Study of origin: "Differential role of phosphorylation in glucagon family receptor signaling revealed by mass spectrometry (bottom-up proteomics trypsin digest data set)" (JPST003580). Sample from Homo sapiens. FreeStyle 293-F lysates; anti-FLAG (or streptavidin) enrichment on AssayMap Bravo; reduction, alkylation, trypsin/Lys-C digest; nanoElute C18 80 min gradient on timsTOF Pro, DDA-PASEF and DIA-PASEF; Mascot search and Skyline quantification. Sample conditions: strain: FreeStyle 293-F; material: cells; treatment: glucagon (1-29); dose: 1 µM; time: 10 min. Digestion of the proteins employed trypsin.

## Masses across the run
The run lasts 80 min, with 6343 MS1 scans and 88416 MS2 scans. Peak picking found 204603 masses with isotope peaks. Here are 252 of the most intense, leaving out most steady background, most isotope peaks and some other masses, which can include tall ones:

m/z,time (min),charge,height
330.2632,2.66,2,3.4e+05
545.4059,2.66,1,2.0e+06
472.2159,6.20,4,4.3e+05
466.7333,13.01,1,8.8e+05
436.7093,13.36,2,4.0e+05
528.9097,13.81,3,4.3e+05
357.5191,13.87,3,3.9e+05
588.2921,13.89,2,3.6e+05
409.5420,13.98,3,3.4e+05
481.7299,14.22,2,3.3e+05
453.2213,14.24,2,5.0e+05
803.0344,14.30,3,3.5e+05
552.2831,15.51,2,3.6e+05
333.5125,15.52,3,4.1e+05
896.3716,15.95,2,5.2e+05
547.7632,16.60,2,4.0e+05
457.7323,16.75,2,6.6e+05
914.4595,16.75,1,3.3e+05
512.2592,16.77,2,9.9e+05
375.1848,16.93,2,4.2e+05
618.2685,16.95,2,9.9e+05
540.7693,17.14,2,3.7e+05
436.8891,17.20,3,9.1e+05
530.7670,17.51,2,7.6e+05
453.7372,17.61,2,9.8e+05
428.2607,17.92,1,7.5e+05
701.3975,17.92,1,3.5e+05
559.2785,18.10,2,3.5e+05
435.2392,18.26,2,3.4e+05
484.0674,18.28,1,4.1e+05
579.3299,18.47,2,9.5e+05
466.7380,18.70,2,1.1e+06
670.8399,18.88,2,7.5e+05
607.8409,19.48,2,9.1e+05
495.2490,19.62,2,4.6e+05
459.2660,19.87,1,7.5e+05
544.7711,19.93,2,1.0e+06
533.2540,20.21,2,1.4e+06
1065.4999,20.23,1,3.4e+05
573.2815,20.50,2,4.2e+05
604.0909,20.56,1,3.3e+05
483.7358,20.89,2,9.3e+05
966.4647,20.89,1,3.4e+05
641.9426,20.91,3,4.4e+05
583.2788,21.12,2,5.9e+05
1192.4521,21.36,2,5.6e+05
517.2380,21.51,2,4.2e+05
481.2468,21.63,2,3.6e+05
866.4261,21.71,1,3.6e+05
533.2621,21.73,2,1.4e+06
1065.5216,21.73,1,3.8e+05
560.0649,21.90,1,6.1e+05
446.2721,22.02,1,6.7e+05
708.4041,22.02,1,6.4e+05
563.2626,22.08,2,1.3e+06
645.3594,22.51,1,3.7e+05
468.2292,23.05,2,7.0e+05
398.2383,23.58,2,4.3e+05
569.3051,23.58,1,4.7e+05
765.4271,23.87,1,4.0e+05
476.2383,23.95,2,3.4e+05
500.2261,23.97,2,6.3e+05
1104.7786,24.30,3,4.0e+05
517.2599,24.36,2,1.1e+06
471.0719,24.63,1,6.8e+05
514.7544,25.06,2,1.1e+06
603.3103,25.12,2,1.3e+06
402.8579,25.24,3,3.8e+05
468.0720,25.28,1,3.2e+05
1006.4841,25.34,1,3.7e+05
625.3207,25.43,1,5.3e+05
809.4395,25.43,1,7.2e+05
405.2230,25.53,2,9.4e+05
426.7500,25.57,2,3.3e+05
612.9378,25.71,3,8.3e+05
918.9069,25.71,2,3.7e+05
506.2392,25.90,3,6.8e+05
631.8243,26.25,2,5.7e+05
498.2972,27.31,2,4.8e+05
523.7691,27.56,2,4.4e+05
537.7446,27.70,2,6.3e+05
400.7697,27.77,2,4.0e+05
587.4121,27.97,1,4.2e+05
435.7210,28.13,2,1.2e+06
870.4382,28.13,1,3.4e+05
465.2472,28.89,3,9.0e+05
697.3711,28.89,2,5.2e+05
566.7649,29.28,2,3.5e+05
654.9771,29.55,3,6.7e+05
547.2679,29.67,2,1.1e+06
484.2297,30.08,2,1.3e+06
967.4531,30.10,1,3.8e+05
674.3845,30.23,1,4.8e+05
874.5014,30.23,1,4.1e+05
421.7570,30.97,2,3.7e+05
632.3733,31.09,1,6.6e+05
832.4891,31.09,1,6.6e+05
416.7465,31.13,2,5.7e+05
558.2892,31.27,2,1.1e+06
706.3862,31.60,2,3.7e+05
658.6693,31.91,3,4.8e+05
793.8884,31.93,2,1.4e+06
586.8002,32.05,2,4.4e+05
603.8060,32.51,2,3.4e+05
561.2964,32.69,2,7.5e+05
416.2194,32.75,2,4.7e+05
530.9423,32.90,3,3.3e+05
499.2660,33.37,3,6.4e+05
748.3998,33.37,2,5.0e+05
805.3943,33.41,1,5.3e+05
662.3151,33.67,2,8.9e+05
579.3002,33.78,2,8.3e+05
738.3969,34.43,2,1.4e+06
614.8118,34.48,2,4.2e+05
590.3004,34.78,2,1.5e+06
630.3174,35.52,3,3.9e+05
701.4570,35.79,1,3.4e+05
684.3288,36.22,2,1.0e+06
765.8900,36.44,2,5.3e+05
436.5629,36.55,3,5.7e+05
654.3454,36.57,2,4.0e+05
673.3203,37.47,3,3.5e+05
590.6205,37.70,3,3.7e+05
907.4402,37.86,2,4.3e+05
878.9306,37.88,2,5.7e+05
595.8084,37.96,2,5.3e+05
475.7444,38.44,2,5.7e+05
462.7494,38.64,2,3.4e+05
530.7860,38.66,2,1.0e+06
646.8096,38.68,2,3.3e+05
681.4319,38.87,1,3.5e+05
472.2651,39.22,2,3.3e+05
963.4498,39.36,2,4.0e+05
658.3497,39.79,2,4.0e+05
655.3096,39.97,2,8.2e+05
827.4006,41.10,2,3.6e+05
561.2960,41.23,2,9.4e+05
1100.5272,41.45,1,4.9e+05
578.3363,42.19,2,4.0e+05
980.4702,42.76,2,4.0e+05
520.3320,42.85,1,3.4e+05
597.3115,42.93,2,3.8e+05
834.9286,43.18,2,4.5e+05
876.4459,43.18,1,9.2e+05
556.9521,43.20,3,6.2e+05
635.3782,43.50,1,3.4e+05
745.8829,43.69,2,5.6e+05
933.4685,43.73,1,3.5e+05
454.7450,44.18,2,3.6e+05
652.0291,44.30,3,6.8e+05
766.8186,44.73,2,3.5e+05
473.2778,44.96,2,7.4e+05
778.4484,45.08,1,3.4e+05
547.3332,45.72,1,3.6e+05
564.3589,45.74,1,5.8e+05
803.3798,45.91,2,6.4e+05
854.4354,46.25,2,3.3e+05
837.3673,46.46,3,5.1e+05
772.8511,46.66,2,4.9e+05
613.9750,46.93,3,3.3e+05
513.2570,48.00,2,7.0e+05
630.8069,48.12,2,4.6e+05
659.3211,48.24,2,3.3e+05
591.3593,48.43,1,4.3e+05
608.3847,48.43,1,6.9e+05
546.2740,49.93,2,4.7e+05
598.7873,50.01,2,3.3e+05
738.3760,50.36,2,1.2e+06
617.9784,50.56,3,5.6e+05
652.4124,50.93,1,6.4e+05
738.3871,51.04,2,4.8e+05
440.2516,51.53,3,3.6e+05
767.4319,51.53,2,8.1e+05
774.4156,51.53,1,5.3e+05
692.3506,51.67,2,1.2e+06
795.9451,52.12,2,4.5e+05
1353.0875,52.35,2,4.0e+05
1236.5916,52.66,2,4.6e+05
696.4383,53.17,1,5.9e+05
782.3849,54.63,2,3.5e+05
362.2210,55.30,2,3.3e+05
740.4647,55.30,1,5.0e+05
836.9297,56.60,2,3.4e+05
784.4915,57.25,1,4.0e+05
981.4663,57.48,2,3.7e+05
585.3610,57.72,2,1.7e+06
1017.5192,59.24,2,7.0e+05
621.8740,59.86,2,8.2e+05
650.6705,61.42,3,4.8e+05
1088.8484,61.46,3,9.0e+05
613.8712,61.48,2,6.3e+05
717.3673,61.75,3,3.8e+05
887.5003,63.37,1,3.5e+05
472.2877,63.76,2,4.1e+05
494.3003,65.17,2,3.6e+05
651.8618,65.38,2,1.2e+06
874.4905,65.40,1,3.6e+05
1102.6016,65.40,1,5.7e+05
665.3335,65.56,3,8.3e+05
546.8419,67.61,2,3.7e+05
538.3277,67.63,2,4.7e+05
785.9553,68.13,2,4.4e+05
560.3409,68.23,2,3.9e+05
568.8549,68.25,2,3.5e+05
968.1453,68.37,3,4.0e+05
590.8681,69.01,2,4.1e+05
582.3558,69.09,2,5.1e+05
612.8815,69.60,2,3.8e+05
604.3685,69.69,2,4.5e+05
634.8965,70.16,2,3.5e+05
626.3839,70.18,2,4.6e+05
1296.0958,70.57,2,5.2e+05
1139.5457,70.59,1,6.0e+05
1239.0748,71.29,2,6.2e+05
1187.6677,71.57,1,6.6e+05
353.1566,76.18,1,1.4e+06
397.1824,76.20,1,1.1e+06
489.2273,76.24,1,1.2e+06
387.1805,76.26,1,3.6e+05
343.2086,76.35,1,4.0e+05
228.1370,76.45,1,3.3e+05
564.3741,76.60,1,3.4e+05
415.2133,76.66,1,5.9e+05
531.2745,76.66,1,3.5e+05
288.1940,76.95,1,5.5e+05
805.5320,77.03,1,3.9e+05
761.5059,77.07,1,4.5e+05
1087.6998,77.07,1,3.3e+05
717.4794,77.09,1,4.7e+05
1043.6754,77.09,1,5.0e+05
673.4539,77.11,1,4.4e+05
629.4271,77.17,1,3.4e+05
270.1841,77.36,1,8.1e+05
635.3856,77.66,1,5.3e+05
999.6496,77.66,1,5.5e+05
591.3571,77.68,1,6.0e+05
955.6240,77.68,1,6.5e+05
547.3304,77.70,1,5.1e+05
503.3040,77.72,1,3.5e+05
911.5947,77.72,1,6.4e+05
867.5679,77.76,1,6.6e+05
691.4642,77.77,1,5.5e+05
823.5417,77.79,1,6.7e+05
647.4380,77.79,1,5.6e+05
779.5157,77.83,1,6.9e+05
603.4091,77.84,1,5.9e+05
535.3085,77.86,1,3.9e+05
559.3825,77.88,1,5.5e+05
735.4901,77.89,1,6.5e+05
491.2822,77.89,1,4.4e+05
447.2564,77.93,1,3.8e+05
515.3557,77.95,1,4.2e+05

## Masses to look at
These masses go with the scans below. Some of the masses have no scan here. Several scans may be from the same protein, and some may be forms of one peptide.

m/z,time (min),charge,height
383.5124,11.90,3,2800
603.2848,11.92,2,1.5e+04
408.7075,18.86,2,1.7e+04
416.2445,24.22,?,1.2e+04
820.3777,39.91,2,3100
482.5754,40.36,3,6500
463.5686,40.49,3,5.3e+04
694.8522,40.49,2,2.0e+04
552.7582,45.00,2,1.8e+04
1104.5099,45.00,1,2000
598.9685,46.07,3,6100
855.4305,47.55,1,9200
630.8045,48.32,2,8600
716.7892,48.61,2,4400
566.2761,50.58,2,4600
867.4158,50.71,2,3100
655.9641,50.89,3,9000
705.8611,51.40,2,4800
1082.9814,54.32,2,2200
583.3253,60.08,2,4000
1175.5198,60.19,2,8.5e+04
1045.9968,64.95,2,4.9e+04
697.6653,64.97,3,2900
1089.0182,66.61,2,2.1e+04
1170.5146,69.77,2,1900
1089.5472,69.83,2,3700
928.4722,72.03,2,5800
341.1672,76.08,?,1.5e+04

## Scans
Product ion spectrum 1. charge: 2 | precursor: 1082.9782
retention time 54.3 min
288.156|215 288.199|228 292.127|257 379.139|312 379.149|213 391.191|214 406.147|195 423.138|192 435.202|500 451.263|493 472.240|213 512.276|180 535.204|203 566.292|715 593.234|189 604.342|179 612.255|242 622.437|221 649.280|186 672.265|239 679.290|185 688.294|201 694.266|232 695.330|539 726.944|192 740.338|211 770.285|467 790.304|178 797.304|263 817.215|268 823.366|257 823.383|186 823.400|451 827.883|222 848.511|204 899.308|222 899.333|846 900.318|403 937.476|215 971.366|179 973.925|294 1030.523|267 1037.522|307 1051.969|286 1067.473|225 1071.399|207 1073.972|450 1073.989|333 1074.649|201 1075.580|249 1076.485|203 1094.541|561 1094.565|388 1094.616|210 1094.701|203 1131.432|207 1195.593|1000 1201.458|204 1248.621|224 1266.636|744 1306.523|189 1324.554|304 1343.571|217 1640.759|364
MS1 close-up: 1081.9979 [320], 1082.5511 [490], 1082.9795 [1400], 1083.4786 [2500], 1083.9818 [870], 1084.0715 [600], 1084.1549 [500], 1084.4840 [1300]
Possible peptides:
- FAC(+57.02)FDEEATGTIQEDYLR: 99%
Labelled peaks:
288.199  y2
379.139  b3
451.263  y3
472.240  int TIQE
566.292  y4
695.330  y5
770.285  b6
823.400  y6
899.333  b7
973.925  y16 2+
1037.522  y8
1071.399  b9
1073.972  precursor-H2O 2+
1094.541  y9
1195.593  y10
1248.621  y11-H2O
1266.636  y11
1324.554  b12-H2O

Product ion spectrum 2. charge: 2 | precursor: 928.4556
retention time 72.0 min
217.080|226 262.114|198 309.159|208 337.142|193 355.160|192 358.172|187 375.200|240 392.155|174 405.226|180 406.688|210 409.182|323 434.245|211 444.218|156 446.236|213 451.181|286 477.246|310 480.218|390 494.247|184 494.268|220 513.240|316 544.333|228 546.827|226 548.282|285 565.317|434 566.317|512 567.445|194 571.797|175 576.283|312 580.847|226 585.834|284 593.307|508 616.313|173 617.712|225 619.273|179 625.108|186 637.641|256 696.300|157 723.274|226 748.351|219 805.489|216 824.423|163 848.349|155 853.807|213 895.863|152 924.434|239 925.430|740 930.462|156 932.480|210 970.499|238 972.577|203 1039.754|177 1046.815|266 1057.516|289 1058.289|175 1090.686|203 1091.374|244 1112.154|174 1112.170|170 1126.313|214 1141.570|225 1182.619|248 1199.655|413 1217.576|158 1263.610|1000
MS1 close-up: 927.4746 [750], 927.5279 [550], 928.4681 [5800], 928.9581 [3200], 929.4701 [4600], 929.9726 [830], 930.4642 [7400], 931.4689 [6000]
Possible peptides:
- FNFLAPELPAVSEFSTS: 35%
- something unlisted: 65%
Labelled peaks:
262.114  b2
375.200  int NFL
392.155  b3-NH3
409.182  b3
446.236  int NFLA
451.181  int SEFS
576.283  b5-NH3
593.307  b5
924.434  y9
932.480  b8
1182.619  b11-NH3
1199.655  b11
1263.610  y12

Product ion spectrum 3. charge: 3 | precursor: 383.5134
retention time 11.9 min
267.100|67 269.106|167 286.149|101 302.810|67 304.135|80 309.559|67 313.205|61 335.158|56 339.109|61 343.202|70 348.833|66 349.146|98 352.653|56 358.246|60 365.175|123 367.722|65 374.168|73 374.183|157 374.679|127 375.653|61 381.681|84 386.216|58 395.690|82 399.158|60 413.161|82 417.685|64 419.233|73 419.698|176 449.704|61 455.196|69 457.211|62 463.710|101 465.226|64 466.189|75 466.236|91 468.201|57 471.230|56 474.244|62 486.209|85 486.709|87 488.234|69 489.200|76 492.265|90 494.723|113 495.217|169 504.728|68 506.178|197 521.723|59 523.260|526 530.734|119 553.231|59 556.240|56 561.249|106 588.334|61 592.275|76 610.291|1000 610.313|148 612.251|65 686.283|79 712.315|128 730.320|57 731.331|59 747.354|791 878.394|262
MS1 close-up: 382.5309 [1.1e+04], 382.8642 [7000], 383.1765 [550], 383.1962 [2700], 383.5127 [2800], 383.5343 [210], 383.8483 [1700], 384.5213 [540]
Possible peptides:
- AAQMHSGYQR: 99%
Labelled peaks:
269.106  int MH
286.149  y2-NH3
365.175  y6-H2O 2+
374.183  y6 2+
413.161  int MHSG
466.236  y3
468.201  int AQMH
494.723  y8-H2O 2+
495.217  y8-NH3 2+
523.260  y4
530.734  y9-NH3 2+
592.275  y5-H2O
610.291  y5
730.320  y6-NH3
747.354  y6
878.394  y7

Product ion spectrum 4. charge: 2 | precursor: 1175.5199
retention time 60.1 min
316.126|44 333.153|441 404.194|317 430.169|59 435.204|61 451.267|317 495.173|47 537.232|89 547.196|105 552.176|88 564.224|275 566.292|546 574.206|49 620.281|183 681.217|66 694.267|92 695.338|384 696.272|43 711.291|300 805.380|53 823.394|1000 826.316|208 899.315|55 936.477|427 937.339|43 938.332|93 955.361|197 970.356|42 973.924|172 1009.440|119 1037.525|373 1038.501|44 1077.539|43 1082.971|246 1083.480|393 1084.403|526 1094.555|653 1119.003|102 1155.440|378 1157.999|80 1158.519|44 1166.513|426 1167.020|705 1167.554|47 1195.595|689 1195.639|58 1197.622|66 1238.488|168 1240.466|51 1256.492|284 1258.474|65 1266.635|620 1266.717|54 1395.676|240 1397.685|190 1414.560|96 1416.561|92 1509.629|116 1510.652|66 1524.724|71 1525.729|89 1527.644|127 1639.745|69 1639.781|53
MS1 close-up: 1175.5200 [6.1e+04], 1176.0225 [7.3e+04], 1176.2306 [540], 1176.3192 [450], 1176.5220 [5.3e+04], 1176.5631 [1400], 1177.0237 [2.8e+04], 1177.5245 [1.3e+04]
Against scan 1, this peptide measures about 185.08 Da heavier. The peaks in common include scan 1's y4, y5, y6, y8, y9, y10, y11 and y16 2+. Moved by the same mass: scan 1's b3 to 564.224 (b5 here), b6 to 955.361 (b8 here), b7 to 1084.403 (b9 here), b9 to 1256.492 (b11 here).
Possible peptides:
- NAFAC(+57.02)FDEEATGTIQEDYLR: 99%
Labelled peaks:
316.126  b3-NH3
333.153  b3
404.194  b4
451.267  y3
547.196  b5-NH3
552.176  int C(+57.02)FDE
564.224  b5
566.292  y4
694.267  b6-NH3
695.338  y5
711.291  b6
805.380  y6-H2O
823.394  y6
826.316  b7
936.477  y7
938.332  b8-NH3
955.361  b8
973.924  y16 2+
1009.440  y17 2+
1037.525  y8
1082.971  y18 2+
1083.480  y18 2+ 13C
1084.403  b9
1094.555  y9
1155.440  b10
1166.513  precursor-H2O 2+
1167.020  precursor-H2O 2+ 13C
1195.595  y10
1238.488  b11-H2O
1256.492  b11
1266.635  y11
1395.676  y12
1414.560  b13
1509.629  b14-H2O
1524.724  y13
1525.729  y13 13C
1527.644  b14
1639.745  y14

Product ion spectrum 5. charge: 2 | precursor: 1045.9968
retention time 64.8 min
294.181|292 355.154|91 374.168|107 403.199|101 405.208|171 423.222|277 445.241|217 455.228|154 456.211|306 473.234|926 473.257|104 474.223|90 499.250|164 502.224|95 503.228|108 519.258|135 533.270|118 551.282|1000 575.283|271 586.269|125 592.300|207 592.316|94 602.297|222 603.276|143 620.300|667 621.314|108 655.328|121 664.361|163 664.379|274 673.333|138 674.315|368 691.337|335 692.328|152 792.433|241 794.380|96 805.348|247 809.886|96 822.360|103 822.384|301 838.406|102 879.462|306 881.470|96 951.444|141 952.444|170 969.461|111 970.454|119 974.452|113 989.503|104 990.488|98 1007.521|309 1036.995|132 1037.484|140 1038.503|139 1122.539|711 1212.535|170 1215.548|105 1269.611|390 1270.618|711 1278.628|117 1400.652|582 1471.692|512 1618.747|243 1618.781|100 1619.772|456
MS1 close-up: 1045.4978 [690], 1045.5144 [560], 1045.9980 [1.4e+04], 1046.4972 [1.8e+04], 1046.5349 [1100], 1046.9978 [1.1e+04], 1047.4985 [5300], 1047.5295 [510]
Possible peptides:
- ATSNVFAMFDQSQIQEFK: 99%
Labelled peaks:
294.181  y2
374.168  b4
405.208  y3-H2O
423.222  y3
445.241  a5
455.228  b5-H2O
456.211  b5-NH3
473.234  b5
499.250  int QIQE
533.270  y4-H2O
551.282  y4
602.297  b6-H2O
603.276  b6-NH3
620.300  b6
664.361  y5
673.333  b7-H2O
674.315  b7-NH3
691.337  b7
692.328  y11-NH3 2+
792.433  y6
805.348  b8-NH3
809.886  y13 2+
822.384  b8
879.462  y7
951.444  b9-H2O
952.444  b9-H2O 13C
969.461  b9
989.503  y8-H2O
990.488  y8-NH3
1007.521  y8
1036.995  precursor-H2O 2+
1037.484  precursor-NH3 2+
1122.539  y9
1212.535  b11
1269.611  y10
1400.652  y11
1471.692  y12
1618.747  y13

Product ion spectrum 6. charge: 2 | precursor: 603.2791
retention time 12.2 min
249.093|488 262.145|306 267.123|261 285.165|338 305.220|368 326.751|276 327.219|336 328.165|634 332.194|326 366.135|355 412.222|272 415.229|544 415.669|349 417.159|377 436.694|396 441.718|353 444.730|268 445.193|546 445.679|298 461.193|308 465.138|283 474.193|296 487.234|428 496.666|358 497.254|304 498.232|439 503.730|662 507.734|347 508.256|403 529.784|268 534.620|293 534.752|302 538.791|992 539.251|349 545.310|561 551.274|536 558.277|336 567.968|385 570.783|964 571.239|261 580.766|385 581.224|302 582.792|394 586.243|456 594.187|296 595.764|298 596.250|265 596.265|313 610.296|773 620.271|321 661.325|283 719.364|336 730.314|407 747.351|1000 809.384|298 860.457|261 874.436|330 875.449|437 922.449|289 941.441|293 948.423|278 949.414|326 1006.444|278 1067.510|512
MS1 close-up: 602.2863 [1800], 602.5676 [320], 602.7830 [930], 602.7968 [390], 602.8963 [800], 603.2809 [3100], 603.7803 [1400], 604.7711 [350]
Possible peptides:
- (+57.02)-AAQMHSGYQR: 85%
- something unlisted: 15%
Labelled peaks:
328.165  b3
503.730  y8 2+
539.251  y9 2+
596.265  b5
610.296  y5
730.314  y6-NH3
747.351  y6
1006.444  y8

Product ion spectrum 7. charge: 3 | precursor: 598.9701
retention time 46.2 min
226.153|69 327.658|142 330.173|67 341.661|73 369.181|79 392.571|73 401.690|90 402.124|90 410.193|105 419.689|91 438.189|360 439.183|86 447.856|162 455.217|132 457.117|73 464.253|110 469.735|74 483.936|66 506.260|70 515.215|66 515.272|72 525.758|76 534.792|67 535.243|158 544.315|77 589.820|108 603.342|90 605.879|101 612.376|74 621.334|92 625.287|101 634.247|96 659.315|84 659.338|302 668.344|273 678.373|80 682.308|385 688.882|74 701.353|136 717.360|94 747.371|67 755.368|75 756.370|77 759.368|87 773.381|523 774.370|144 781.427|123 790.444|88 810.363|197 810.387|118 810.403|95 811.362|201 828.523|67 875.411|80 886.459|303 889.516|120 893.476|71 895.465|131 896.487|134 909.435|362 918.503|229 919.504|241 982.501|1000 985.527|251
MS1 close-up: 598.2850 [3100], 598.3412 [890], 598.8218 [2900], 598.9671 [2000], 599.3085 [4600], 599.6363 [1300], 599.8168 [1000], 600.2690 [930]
Possible peptides:
- LSENSVAKGVFLEC(+57.02)LE: 60%
- something unlisted: 40%
Labelled peaks:
759.368  b14-NH3 2+
810.363  y6
811.362  y6 13C
886.459  b9
909.435  y7
985.527  b10

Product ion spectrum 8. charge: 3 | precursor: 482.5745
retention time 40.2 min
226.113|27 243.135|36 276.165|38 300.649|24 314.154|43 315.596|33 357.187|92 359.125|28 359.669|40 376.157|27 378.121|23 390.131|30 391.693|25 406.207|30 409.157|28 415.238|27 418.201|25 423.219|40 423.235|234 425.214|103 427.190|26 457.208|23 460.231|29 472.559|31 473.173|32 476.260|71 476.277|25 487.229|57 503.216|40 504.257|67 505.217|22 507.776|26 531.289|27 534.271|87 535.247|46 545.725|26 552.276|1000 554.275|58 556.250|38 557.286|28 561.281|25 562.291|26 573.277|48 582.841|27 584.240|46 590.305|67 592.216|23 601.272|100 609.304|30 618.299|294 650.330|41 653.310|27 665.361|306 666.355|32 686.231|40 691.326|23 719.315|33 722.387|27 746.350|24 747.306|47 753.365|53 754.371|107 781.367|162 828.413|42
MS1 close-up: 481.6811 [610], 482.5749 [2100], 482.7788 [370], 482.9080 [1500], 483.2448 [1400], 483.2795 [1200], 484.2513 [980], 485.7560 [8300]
Possible peptides:
- (+57.02)-KGNFNYIEFTR: 65%
- something unlisted: 35%
Labelled peaks:
243.135  int IE
276.165  y2
300.649  b5-H2O 2+
357.187  b3
406.207  y3-NH3
423.235  y3
476.260  a4
487.229  b4-NH3
504.257  b4
534.271  y4-H2O
535.247  y4-NH3
552.276  y4
590.305  a5
601.272  b5-NH3
618.299  b5
665.361  y5
753.365  a6
781.367  b6
828.413  y6

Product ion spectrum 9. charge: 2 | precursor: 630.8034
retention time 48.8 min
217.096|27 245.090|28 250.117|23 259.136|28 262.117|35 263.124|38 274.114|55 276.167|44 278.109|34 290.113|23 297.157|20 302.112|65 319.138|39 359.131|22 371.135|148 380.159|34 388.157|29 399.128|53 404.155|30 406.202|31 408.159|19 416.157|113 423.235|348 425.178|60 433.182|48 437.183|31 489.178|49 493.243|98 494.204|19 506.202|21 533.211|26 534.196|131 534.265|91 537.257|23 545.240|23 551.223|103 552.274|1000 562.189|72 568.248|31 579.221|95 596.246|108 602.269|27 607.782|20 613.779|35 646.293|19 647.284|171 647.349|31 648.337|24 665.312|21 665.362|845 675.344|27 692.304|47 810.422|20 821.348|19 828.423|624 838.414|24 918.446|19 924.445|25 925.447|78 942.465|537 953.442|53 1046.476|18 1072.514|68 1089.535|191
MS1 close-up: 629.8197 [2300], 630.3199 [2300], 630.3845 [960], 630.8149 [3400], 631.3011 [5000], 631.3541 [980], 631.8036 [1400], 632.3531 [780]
Possible peptides:
- GNFNYIEFTR: 99%
Labelled peaks:
259.136  y2-NH3
262.117  int NF
276.167  y2
302.112  b3-NH3
319.138  b3
416.157  b4-NH3
423.235  y3
425.178  int FNY
433.182  b4
534.265  y4-H2O
552.274  y4
568.248  a5
579.221  b5-NH3
596.246  b5
647.349  y5-H2O
648.337  y5-NH3
665.362  y5
692.304  b6-NH3
821.348  b7-NH3
828.423  y6
924.445  y7-H2O
925.447  y7-NH3
942.465  y7
1072.514  y8-NH3
1089.535  y8

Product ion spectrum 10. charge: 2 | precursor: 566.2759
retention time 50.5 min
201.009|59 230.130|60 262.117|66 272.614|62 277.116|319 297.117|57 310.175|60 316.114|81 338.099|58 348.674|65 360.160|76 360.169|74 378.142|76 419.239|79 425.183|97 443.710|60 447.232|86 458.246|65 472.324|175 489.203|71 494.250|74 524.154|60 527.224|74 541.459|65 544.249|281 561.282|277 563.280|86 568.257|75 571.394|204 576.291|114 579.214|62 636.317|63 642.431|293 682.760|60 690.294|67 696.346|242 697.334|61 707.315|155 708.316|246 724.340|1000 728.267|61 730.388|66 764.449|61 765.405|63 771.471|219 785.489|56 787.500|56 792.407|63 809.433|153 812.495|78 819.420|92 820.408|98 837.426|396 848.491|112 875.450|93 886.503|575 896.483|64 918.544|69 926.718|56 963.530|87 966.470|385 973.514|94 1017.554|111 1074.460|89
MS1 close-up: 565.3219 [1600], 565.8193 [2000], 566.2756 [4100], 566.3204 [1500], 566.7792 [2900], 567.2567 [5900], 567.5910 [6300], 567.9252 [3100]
Possible peptides:
- KGNFNYIEF: 98%
Labelled peaks:
277.116  y2-H2O
419.239  a4
425.183  int FNY
447.232  b4
544.249  b5-NH3
561.282  b5
696.346  a6
707.315  b6-NH3
724.340  b6
809.433  a7
819.420  b7-H2O
820.408  b7-NH3
837.426  b7
966.470  b8

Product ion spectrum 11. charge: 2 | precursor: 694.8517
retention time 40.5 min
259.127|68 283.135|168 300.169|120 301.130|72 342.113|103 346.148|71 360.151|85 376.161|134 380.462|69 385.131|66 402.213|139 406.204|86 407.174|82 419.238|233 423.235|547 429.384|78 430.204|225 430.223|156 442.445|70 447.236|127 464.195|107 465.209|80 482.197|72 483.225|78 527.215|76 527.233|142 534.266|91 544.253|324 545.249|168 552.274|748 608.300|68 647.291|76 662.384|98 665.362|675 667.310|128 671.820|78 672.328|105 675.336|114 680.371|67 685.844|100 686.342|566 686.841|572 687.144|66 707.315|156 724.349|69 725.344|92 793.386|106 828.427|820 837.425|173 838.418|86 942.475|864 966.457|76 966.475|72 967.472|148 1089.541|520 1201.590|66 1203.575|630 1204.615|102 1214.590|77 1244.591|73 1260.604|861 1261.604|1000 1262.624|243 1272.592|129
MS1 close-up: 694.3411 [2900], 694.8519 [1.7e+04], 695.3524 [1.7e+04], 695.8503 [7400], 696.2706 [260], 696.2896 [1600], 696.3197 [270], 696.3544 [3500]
Against scan 9, the neutral mass is about 128.10 Da heavier. The peaks in common include that scan's y3, y4, y5, y6, y7 and y8. Shifted by that mass: that scan's b3 to 447.236 (b4 here), b5 to 724.349 (b6 here).
Possible peptides:
- KGNFNYIEFTR: 99%
Labelled peaks:
300.169  b3
376.161  int NFN
406.204  y3-NH3
419.238  a4
423.235  y3
430.204  b4-NH3
447.236  b4
534.266  y4-H2O
544.253  b5-NH3
552.274  y4
665.362  y5
685.844  precursor-H2O 2+
686.342  precursor-NH3 2+
686.841  precursor-NH3 2+ 13C
707.315  b6-NH3
724.349  b6
828.427  y6
837.425  b7
942.475  y7
966.475  b8
1089.541  y8
1203.575  y9
1214.590  b10
1260.604  y10
1261.604  y10 13C

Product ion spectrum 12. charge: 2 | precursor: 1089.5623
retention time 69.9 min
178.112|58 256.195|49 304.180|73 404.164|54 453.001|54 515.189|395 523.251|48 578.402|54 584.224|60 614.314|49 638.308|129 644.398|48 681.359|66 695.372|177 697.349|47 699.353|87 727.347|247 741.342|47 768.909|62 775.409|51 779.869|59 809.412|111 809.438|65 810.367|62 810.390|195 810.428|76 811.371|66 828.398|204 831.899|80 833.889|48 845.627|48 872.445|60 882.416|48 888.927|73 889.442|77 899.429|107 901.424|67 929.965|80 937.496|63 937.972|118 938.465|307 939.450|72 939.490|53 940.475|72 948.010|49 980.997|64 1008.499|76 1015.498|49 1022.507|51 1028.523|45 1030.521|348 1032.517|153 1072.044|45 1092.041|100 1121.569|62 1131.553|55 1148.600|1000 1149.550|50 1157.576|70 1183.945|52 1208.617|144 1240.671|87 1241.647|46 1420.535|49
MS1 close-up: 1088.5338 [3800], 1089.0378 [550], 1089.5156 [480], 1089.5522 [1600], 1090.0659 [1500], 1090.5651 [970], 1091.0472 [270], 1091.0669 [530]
Possible peptides:
- YLLQYQEPIPC(+57.02)EQLVTAL: 80%
- something unlisted: 20%
Labelled peaks:
515.189  int PC(+57.02)EQ
644.398  y6
681.359  b5
727.347  int PC(+57.02)EQLV
809.412  b6
938.465  b7
1030.521  y9
1131.553  b9-NH3
1148.600  b9
1240.671  y11

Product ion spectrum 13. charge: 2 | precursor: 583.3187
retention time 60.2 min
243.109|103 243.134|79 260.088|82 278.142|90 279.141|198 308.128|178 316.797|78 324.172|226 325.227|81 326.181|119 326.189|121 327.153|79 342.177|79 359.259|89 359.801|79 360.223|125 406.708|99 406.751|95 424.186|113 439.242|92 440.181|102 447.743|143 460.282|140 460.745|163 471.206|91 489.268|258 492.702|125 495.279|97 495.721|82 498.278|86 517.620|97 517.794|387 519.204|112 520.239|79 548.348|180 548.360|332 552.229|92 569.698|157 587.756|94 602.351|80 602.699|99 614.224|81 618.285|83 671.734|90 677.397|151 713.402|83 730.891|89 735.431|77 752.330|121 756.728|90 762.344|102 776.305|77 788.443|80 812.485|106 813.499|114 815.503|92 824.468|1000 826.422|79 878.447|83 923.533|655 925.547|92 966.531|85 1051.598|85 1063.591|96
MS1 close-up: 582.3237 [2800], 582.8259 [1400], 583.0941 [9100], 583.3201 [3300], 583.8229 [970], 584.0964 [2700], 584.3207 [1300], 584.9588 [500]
Possible peptides:
- NQVFEFLIR: 99%
Labelled peaks:
243.109  b2
324.172  b3-H2O
342.177  b3
424.186  int FEF
517.794  y8-NH3 2+
548.360  y4
618.285  b5
677.397  y5
824.468  y6
878.447  b7
923.533  y7
1051.598  y8

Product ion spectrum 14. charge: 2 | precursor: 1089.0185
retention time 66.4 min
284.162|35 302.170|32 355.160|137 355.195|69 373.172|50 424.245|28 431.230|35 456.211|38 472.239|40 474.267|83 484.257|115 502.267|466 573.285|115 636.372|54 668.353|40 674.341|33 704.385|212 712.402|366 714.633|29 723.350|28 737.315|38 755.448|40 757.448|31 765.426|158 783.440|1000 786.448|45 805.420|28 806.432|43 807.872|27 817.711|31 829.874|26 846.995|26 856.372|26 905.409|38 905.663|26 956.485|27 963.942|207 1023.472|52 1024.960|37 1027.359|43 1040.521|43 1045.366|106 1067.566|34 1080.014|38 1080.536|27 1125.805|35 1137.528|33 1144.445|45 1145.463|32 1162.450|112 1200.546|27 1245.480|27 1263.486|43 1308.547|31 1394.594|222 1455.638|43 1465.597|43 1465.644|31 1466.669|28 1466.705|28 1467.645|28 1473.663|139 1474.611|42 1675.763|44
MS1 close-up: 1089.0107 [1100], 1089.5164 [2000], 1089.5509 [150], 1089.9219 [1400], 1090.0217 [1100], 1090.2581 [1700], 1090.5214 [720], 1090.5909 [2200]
Possible peptides:
- APSVFPLAPC(+57.02)C(+57.02)GDTPSSTVTL: 90%
Labelled peaks:
284.162  int PSV
302.170  int TVT
355.195  b4
373.172  int TPSS
431.230  int PSVF
472.239  int PSSTV
474.267  a5
484.257  b5-H2O
502.267  b5
573.285  int PSSTVT
704.385  y7
712.402  b7
755.448  a8
765.426  b8-H2O
783.440  b8
805.420  y8
1040.521  b10
1080.014  precursor-H2O 2+
1137.528  y11
1200.546  b11
1394.594  y13
1455.638  b14-H2O
1465.644  y14
1473.663  b14
1675.763  y16

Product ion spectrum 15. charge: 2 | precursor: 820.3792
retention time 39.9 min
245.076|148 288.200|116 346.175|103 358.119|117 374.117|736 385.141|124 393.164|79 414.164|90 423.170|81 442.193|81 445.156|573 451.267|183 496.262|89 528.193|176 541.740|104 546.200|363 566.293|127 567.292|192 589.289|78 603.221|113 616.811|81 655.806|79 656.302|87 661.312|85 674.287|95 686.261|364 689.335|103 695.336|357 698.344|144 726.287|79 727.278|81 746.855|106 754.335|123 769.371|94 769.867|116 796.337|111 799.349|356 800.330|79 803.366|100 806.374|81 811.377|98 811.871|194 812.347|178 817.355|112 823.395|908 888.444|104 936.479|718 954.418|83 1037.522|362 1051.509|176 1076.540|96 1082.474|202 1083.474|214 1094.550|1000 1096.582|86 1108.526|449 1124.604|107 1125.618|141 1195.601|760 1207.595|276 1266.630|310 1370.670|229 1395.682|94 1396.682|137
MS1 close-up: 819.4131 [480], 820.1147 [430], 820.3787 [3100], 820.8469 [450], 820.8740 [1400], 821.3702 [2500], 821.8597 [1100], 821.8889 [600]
Against scan 1, the neutral mass is about 525.20 Da lighter. Shared peaks include scan 1's y3, y4, y5, y6, y8, y9, y10 and y11. Moved by the same mass: that scan's b9 to 546.200 (b5 here).
Possible peptides:
- DEEATGTIQEDYLR: 99%
Labelled peaks:
245.076  b2
288.200  y2
374.117  b3
445.156  b4
451.267  y3
528.193  b5-H2O
546.200  b5
566.293  y4
589.289  y10-H2O 2+
603.221  b6
686.261  b7-H2O
689.335  y12-H2O 2+
695.336  y5
698.344  y12 2+
754.335  y13-NH3 2+
799.349  b8-H2O
806.374  y6-NH3
811.377  precursor-H2O 2+
811.871  precursor-NH3 2+
817.355  b8
823.395  y6
936.479  y7
1037.522  y8
1076.540  y9-H2O
1094.550  y9
1195.601  y10
1266.630  y11
1395.682  y12
1396.682  y12 13C

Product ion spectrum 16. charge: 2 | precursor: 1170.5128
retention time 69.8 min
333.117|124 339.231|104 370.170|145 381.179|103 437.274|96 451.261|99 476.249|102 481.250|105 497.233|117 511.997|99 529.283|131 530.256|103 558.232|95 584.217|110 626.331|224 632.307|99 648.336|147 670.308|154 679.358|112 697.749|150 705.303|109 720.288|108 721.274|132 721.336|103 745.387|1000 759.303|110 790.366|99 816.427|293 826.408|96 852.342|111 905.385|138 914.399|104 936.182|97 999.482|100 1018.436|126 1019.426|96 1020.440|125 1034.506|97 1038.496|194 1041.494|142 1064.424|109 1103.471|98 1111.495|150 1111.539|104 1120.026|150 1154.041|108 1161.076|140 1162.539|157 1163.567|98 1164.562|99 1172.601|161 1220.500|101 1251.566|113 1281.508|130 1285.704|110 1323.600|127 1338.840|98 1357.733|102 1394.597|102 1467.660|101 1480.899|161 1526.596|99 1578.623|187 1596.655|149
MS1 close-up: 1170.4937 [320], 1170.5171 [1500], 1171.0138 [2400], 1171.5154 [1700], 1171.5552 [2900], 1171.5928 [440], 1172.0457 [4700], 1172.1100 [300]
Possible peptides:
- NPTDEYLDAMMNEAPGPINFT: 90%
Labelled peaks:
381.179  y3
476.249  y4-H2O
626.331  int PGPINF
648.336  y6
720.288  b6
745.387  y7
816.427  y8
1019.426  b9
1041.494  y10-H2O
1281.508  b11
1578.623  b14-NH3

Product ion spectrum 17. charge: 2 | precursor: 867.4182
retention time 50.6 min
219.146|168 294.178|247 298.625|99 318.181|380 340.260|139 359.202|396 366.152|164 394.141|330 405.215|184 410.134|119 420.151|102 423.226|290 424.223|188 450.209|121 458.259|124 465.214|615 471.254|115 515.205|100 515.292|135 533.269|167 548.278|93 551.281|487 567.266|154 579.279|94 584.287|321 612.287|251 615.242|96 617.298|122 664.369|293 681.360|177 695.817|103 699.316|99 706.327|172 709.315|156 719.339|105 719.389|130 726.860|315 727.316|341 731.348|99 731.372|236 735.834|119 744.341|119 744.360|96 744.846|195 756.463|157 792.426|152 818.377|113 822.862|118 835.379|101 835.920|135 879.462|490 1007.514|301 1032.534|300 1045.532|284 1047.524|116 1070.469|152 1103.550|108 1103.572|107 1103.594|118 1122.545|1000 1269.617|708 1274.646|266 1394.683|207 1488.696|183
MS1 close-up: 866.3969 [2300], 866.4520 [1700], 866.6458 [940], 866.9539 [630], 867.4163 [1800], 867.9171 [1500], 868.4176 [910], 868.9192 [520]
Compared with scan 5, the neutral mass is about 357.16 Da lighter. The peaks in common include that scan's y3, y4, y5, y6, y7, y8, y9 and y10.
Possible peptides:
- VFAM(+15.99)FDQSQIQEFK: 99%
Labelled peaks:
219.146  a2
294.178  y2
318.181  b3
366.152  int FAM(+15.99)
405.215  y3-H2O
423.226  y3
465.214  b4
533.269  y4-H2O
551.281  y4
612.287  b5
664.369  y5
699.316  a6
709.315  b6-H2O
727.316  b6
735.834  y12-NH3 2+
744.341  y12 2+
744.846  y12 2+ 13C
792.426  y6
879.462  y7
1007.514  y8
1070.469  b9
1122.545  y9
1269.617  y10

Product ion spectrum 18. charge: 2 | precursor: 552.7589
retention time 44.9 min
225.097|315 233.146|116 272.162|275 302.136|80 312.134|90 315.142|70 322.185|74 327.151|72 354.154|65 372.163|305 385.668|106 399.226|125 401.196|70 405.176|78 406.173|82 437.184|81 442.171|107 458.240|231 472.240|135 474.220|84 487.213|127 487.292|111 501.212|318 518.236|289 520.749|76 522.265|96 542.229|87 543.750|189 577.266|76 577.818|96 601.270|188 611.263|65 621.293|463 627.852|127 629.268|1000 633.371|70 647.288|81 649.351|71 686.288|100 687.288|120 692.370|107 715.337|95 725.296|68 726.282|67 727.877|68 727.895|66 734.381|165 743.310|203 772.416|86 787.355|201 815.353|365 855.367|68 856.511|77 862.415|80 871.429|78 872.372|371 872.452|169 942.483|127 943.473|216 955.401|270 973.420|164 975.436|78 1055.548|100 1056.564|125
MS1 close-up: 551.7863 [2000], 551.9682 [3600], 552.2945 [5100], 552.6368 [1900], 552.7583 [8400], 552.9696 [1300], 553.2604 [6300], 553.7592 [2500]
Possible peptides:
- SHFEQWGTL: 99%
Labelled peaks:
225.097  b2
233.146  y2
272.162  y3-H2O
315.142  b5 2+
354.154  b3-H2O
372.163  b3
405.176  int FEQ
458.240  y4-H2O
487.213  b8 2+
501.212  b4
543.750  precursor-H2O 2+
611.263  b5-H2O
629.268  b5
715.337  y6-H2O
787.355  a6
815.353  b6
862.415  y7-H2O
872.372  b7
955.401  b8-H2O
973.420  b8

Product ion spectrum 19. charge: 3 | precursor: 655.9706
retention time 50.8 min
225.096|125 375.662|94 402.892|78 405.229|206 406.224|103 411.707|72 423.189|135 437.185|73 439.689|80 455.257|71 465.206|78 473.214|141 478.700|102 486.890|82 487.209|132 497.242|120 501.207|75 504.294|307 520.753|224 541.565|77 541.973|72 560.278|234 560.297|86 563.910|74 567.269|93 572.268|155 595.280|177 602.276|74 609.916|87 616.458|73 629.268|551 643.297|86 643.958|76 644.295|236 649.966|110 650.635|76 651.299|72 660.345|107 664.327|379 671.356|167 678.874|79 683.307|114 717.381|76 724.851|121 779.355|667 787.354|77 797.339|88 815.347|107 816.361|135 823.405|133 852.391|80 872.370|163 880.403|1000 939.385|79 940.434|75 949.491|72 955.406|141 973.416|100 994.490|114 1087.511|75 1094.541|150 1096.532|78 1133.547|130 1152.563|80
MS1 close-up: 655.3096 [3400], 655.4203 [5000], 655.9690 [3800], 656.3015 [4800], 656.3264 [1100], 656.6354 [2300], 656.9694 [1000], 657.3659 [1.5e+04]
Compared with scan 18, this peptide measures about 861.39 Da heavier. The peaks in common include scan 18's b2, b4, b5, b6, b7, b8 and b8 2+. Moved by the same mass: scan 18's y2 to 1094.541 (y9 here).
Possible peptides:
- SHFEQWGTLTDC(+57.02)VVMR: 99%
Labelled peaks:
225.096  b2
405.229  y3
473.214  a4
478.700  b8-NH3 2+
487.209  b8 2+
497.242  y8 2+
501.207  b4
504.294  y4
567.269  y10-H2O 2+
629.268  b5
649.966  precursor-H2O 3+
664.327  y5
724.851  y12-NH3 2+
779.355  y6
787.354  a6
797.339  b6-H2O
815.347  b6
872.370  b7
880.403  y7
955.406  b8-H2O
973.416  b8
1094.541  y9
1133.547  y10-H2O

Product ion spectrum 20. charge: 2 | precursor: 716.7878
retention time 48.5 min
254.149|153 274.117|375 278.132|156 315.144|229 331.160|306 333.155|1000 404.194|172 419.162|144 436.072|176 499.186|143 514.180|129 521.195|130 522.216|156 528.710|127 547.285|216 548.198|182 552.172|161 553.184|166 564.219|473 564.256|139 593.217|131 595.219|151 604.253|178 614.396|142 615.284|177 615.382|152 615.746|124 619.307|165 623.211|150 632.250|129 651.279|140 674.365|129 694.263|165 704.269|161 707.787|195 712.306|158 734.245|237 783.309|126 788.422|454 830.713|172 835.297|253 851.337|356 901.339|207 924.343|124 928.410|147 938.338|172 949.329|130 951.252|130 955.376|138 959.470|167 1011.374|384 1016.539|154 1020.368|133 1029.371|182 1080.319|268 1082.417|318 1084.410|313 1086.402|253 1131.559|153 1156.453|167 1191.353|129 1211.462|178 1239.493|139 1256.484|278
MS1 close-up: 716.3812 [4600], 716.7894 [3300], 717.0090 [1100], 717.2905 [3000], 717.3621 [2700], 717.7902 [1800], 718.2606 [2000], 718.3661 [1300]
Against scan 4, this peptide measures about 917.46 Da lighter. Recurring here: scan 4's b3, b4, b5, b8, b9 and b11. Shifted by that mass: that scan's y10 to 278.132 (y3 here).
Possible peptides:
- NAFAC(+57.02)FDEEATGT: 99%
Labelled peaks:
278.132  y3
315.144  b3-H2O
331.160  y4-H2O
333.155  b3
404.194  b4
552.172  int C(+57.02)FDE
564.219  b5
694.263  b6-NH3
704.269  y7-H2O
707.787  precursor-H2O 2+
851.337  y8-H2O
938.338  b8-NH3
955.376  b8
1011.374  y9-H2O
1029.371  y9
1082.417  y10-H2O
1084.410  b9
1256.484  b11

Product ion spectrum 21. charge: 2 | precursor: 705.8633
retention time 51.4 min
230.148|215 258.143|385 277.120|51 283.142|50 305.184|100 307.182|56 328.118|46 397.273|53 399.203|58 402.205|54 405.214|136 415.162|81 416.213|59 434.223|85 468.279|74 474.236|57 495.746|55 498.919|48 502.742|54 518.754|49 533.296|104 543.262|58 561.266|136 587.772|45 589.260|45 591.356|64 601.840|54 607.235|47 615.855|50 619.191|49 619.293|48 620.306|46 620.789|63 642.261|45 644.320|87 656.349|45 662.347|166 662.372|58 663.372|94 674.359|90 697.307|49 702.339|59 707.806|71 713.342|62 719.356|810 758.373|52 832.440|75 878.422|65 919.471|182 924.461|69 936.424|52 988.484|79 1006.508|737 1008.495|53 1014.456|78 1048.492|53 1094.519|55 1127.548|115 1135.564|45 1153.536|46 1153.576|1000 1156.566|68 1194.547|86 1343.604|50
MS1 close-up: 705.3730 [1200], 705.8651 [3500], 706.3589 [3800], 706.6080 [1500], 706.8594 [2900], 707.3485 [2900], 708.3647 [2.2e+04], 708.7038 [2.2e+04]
Possible peptides:
- (+57.02)-SLFSSIGEVESAK: 70%
- something unlisted: 30%
Labelled peaks:
230.148  a2
258.143  b2
305.184  y3
405.214  b3
416.213  y4-H2O
434.223  y4
474.236  b4-H2O
533.296  y5
561.266  b5-H2O
644.320  y6-H2O
662.347  y6
674.359  b6-H2O
702.339  y7-NH3
719.356  y7
832.440  y8
878.422  b8
919.471  y9
988.484  y10-H2O
1006.508  y10
1135.564  y11-H2O
1153.576  y11

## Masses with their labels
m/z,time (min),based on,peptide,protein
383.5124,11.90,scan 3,AAQMHSGYQR,RBM14
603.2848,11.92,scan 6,(+57.02)-AAQMHSGYQR,RBM14
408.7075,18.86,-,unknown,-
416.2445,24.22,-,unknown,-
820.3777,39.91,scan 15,DEEATGTIQEDYLR,MYL12A (or a close relative)
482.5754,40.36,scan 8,(+57.02)-KGNFNYIEFTR (uncertain),"MYL12A (or a close relative), if the peptide is right"
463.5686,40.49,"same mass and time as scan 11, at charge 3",KGNFNYIEFTR,MYL12A (or a close relative)
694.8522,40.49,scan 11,KGNFNYIEFTR,MYL12A (or a close relative)
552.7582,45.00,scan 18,SHFEQWGTL,HNRNPA1 (or a close relative)
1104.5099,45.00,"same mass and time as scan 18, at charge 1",SHFEQWGTL,HNRNPA1 (or a close relative)
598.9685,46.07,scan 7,LSENSVAKGVFLEC(+57.02)LE (uncertain),"VPS8, if the peptide is right"
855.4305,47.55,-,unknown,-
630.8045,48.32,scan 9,GNFNYIEFTR,MYL12A (or a close relative)
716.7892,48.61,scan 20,NAFAC(+57.02)FDEEATGT,MYL12A (or a close relative)
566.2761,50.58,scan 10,KGNFNYIEF,MYL12A (or a close relative)
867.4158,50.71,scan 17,VFAM(+15.99)FDQSQIQEFK,MYL12A (or a close relative)
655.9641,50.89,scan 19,SHFEQWGTLTDC(+57.02)VVMR,HNRNPA1 (or a close relative)
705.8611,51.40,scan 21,(+57.02)-SLFSSIGEVESAK (uncertain),"ELAVL1, if the peptide is right"
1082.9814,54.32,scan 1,FAC(+57.02)FDEEATGTIQEDYLR,MYL12A (or a close relative)
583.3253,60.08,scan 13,NQVFEFLIR,VPS8
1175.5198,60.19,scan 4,NAFAC(+57.02)FDEEATGTIQEDYLR,MYL12A (or a close relative)
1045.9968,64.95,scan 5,ATSNVFAMFDQSQIQEFK,MYL12A (or a close relative)
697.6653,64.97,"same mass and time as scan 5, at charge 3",ATSNVFAMFDQSQIQEFK,MYL12A (or a close relative)
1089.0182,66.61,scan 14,APSVFPLAPC(+57.02)C(+57.02)GDTPSSTVTL,-
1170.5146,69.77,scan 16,NPTDEYLDAMMNEAPGPINFT,MYL12A
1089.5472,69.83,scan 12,YLLQYQEPIPC(+57.02)EQLVTAL (uncertain),"PSMA4, if the peptide is right"
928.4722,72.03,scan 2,FNFLAPELPAVSEFSTS (only a guess),"HADHB, if the peptide is right"
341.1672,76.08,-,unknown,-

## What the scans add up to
- Scans 1, 4, 5, 9, 10, 11, 15, 16, 17 and 20: 10 peptides of Myosin regulatory light chain 12A (MYL12A, P19105). These scans cover residues 17-34, 63-83, 104-123 and 150-160 of its 171 residues. 9 of the peptides could also come from a close relative. Scan 8 may belong here too.
- Scans 18 and 19: 2 peptides of Heterogeneous nuclear ribonucleoprotein A1 (HNRNPA1, P09651). These scans cover residues 32-47 of its 372 residues. Each could also come from a close relative.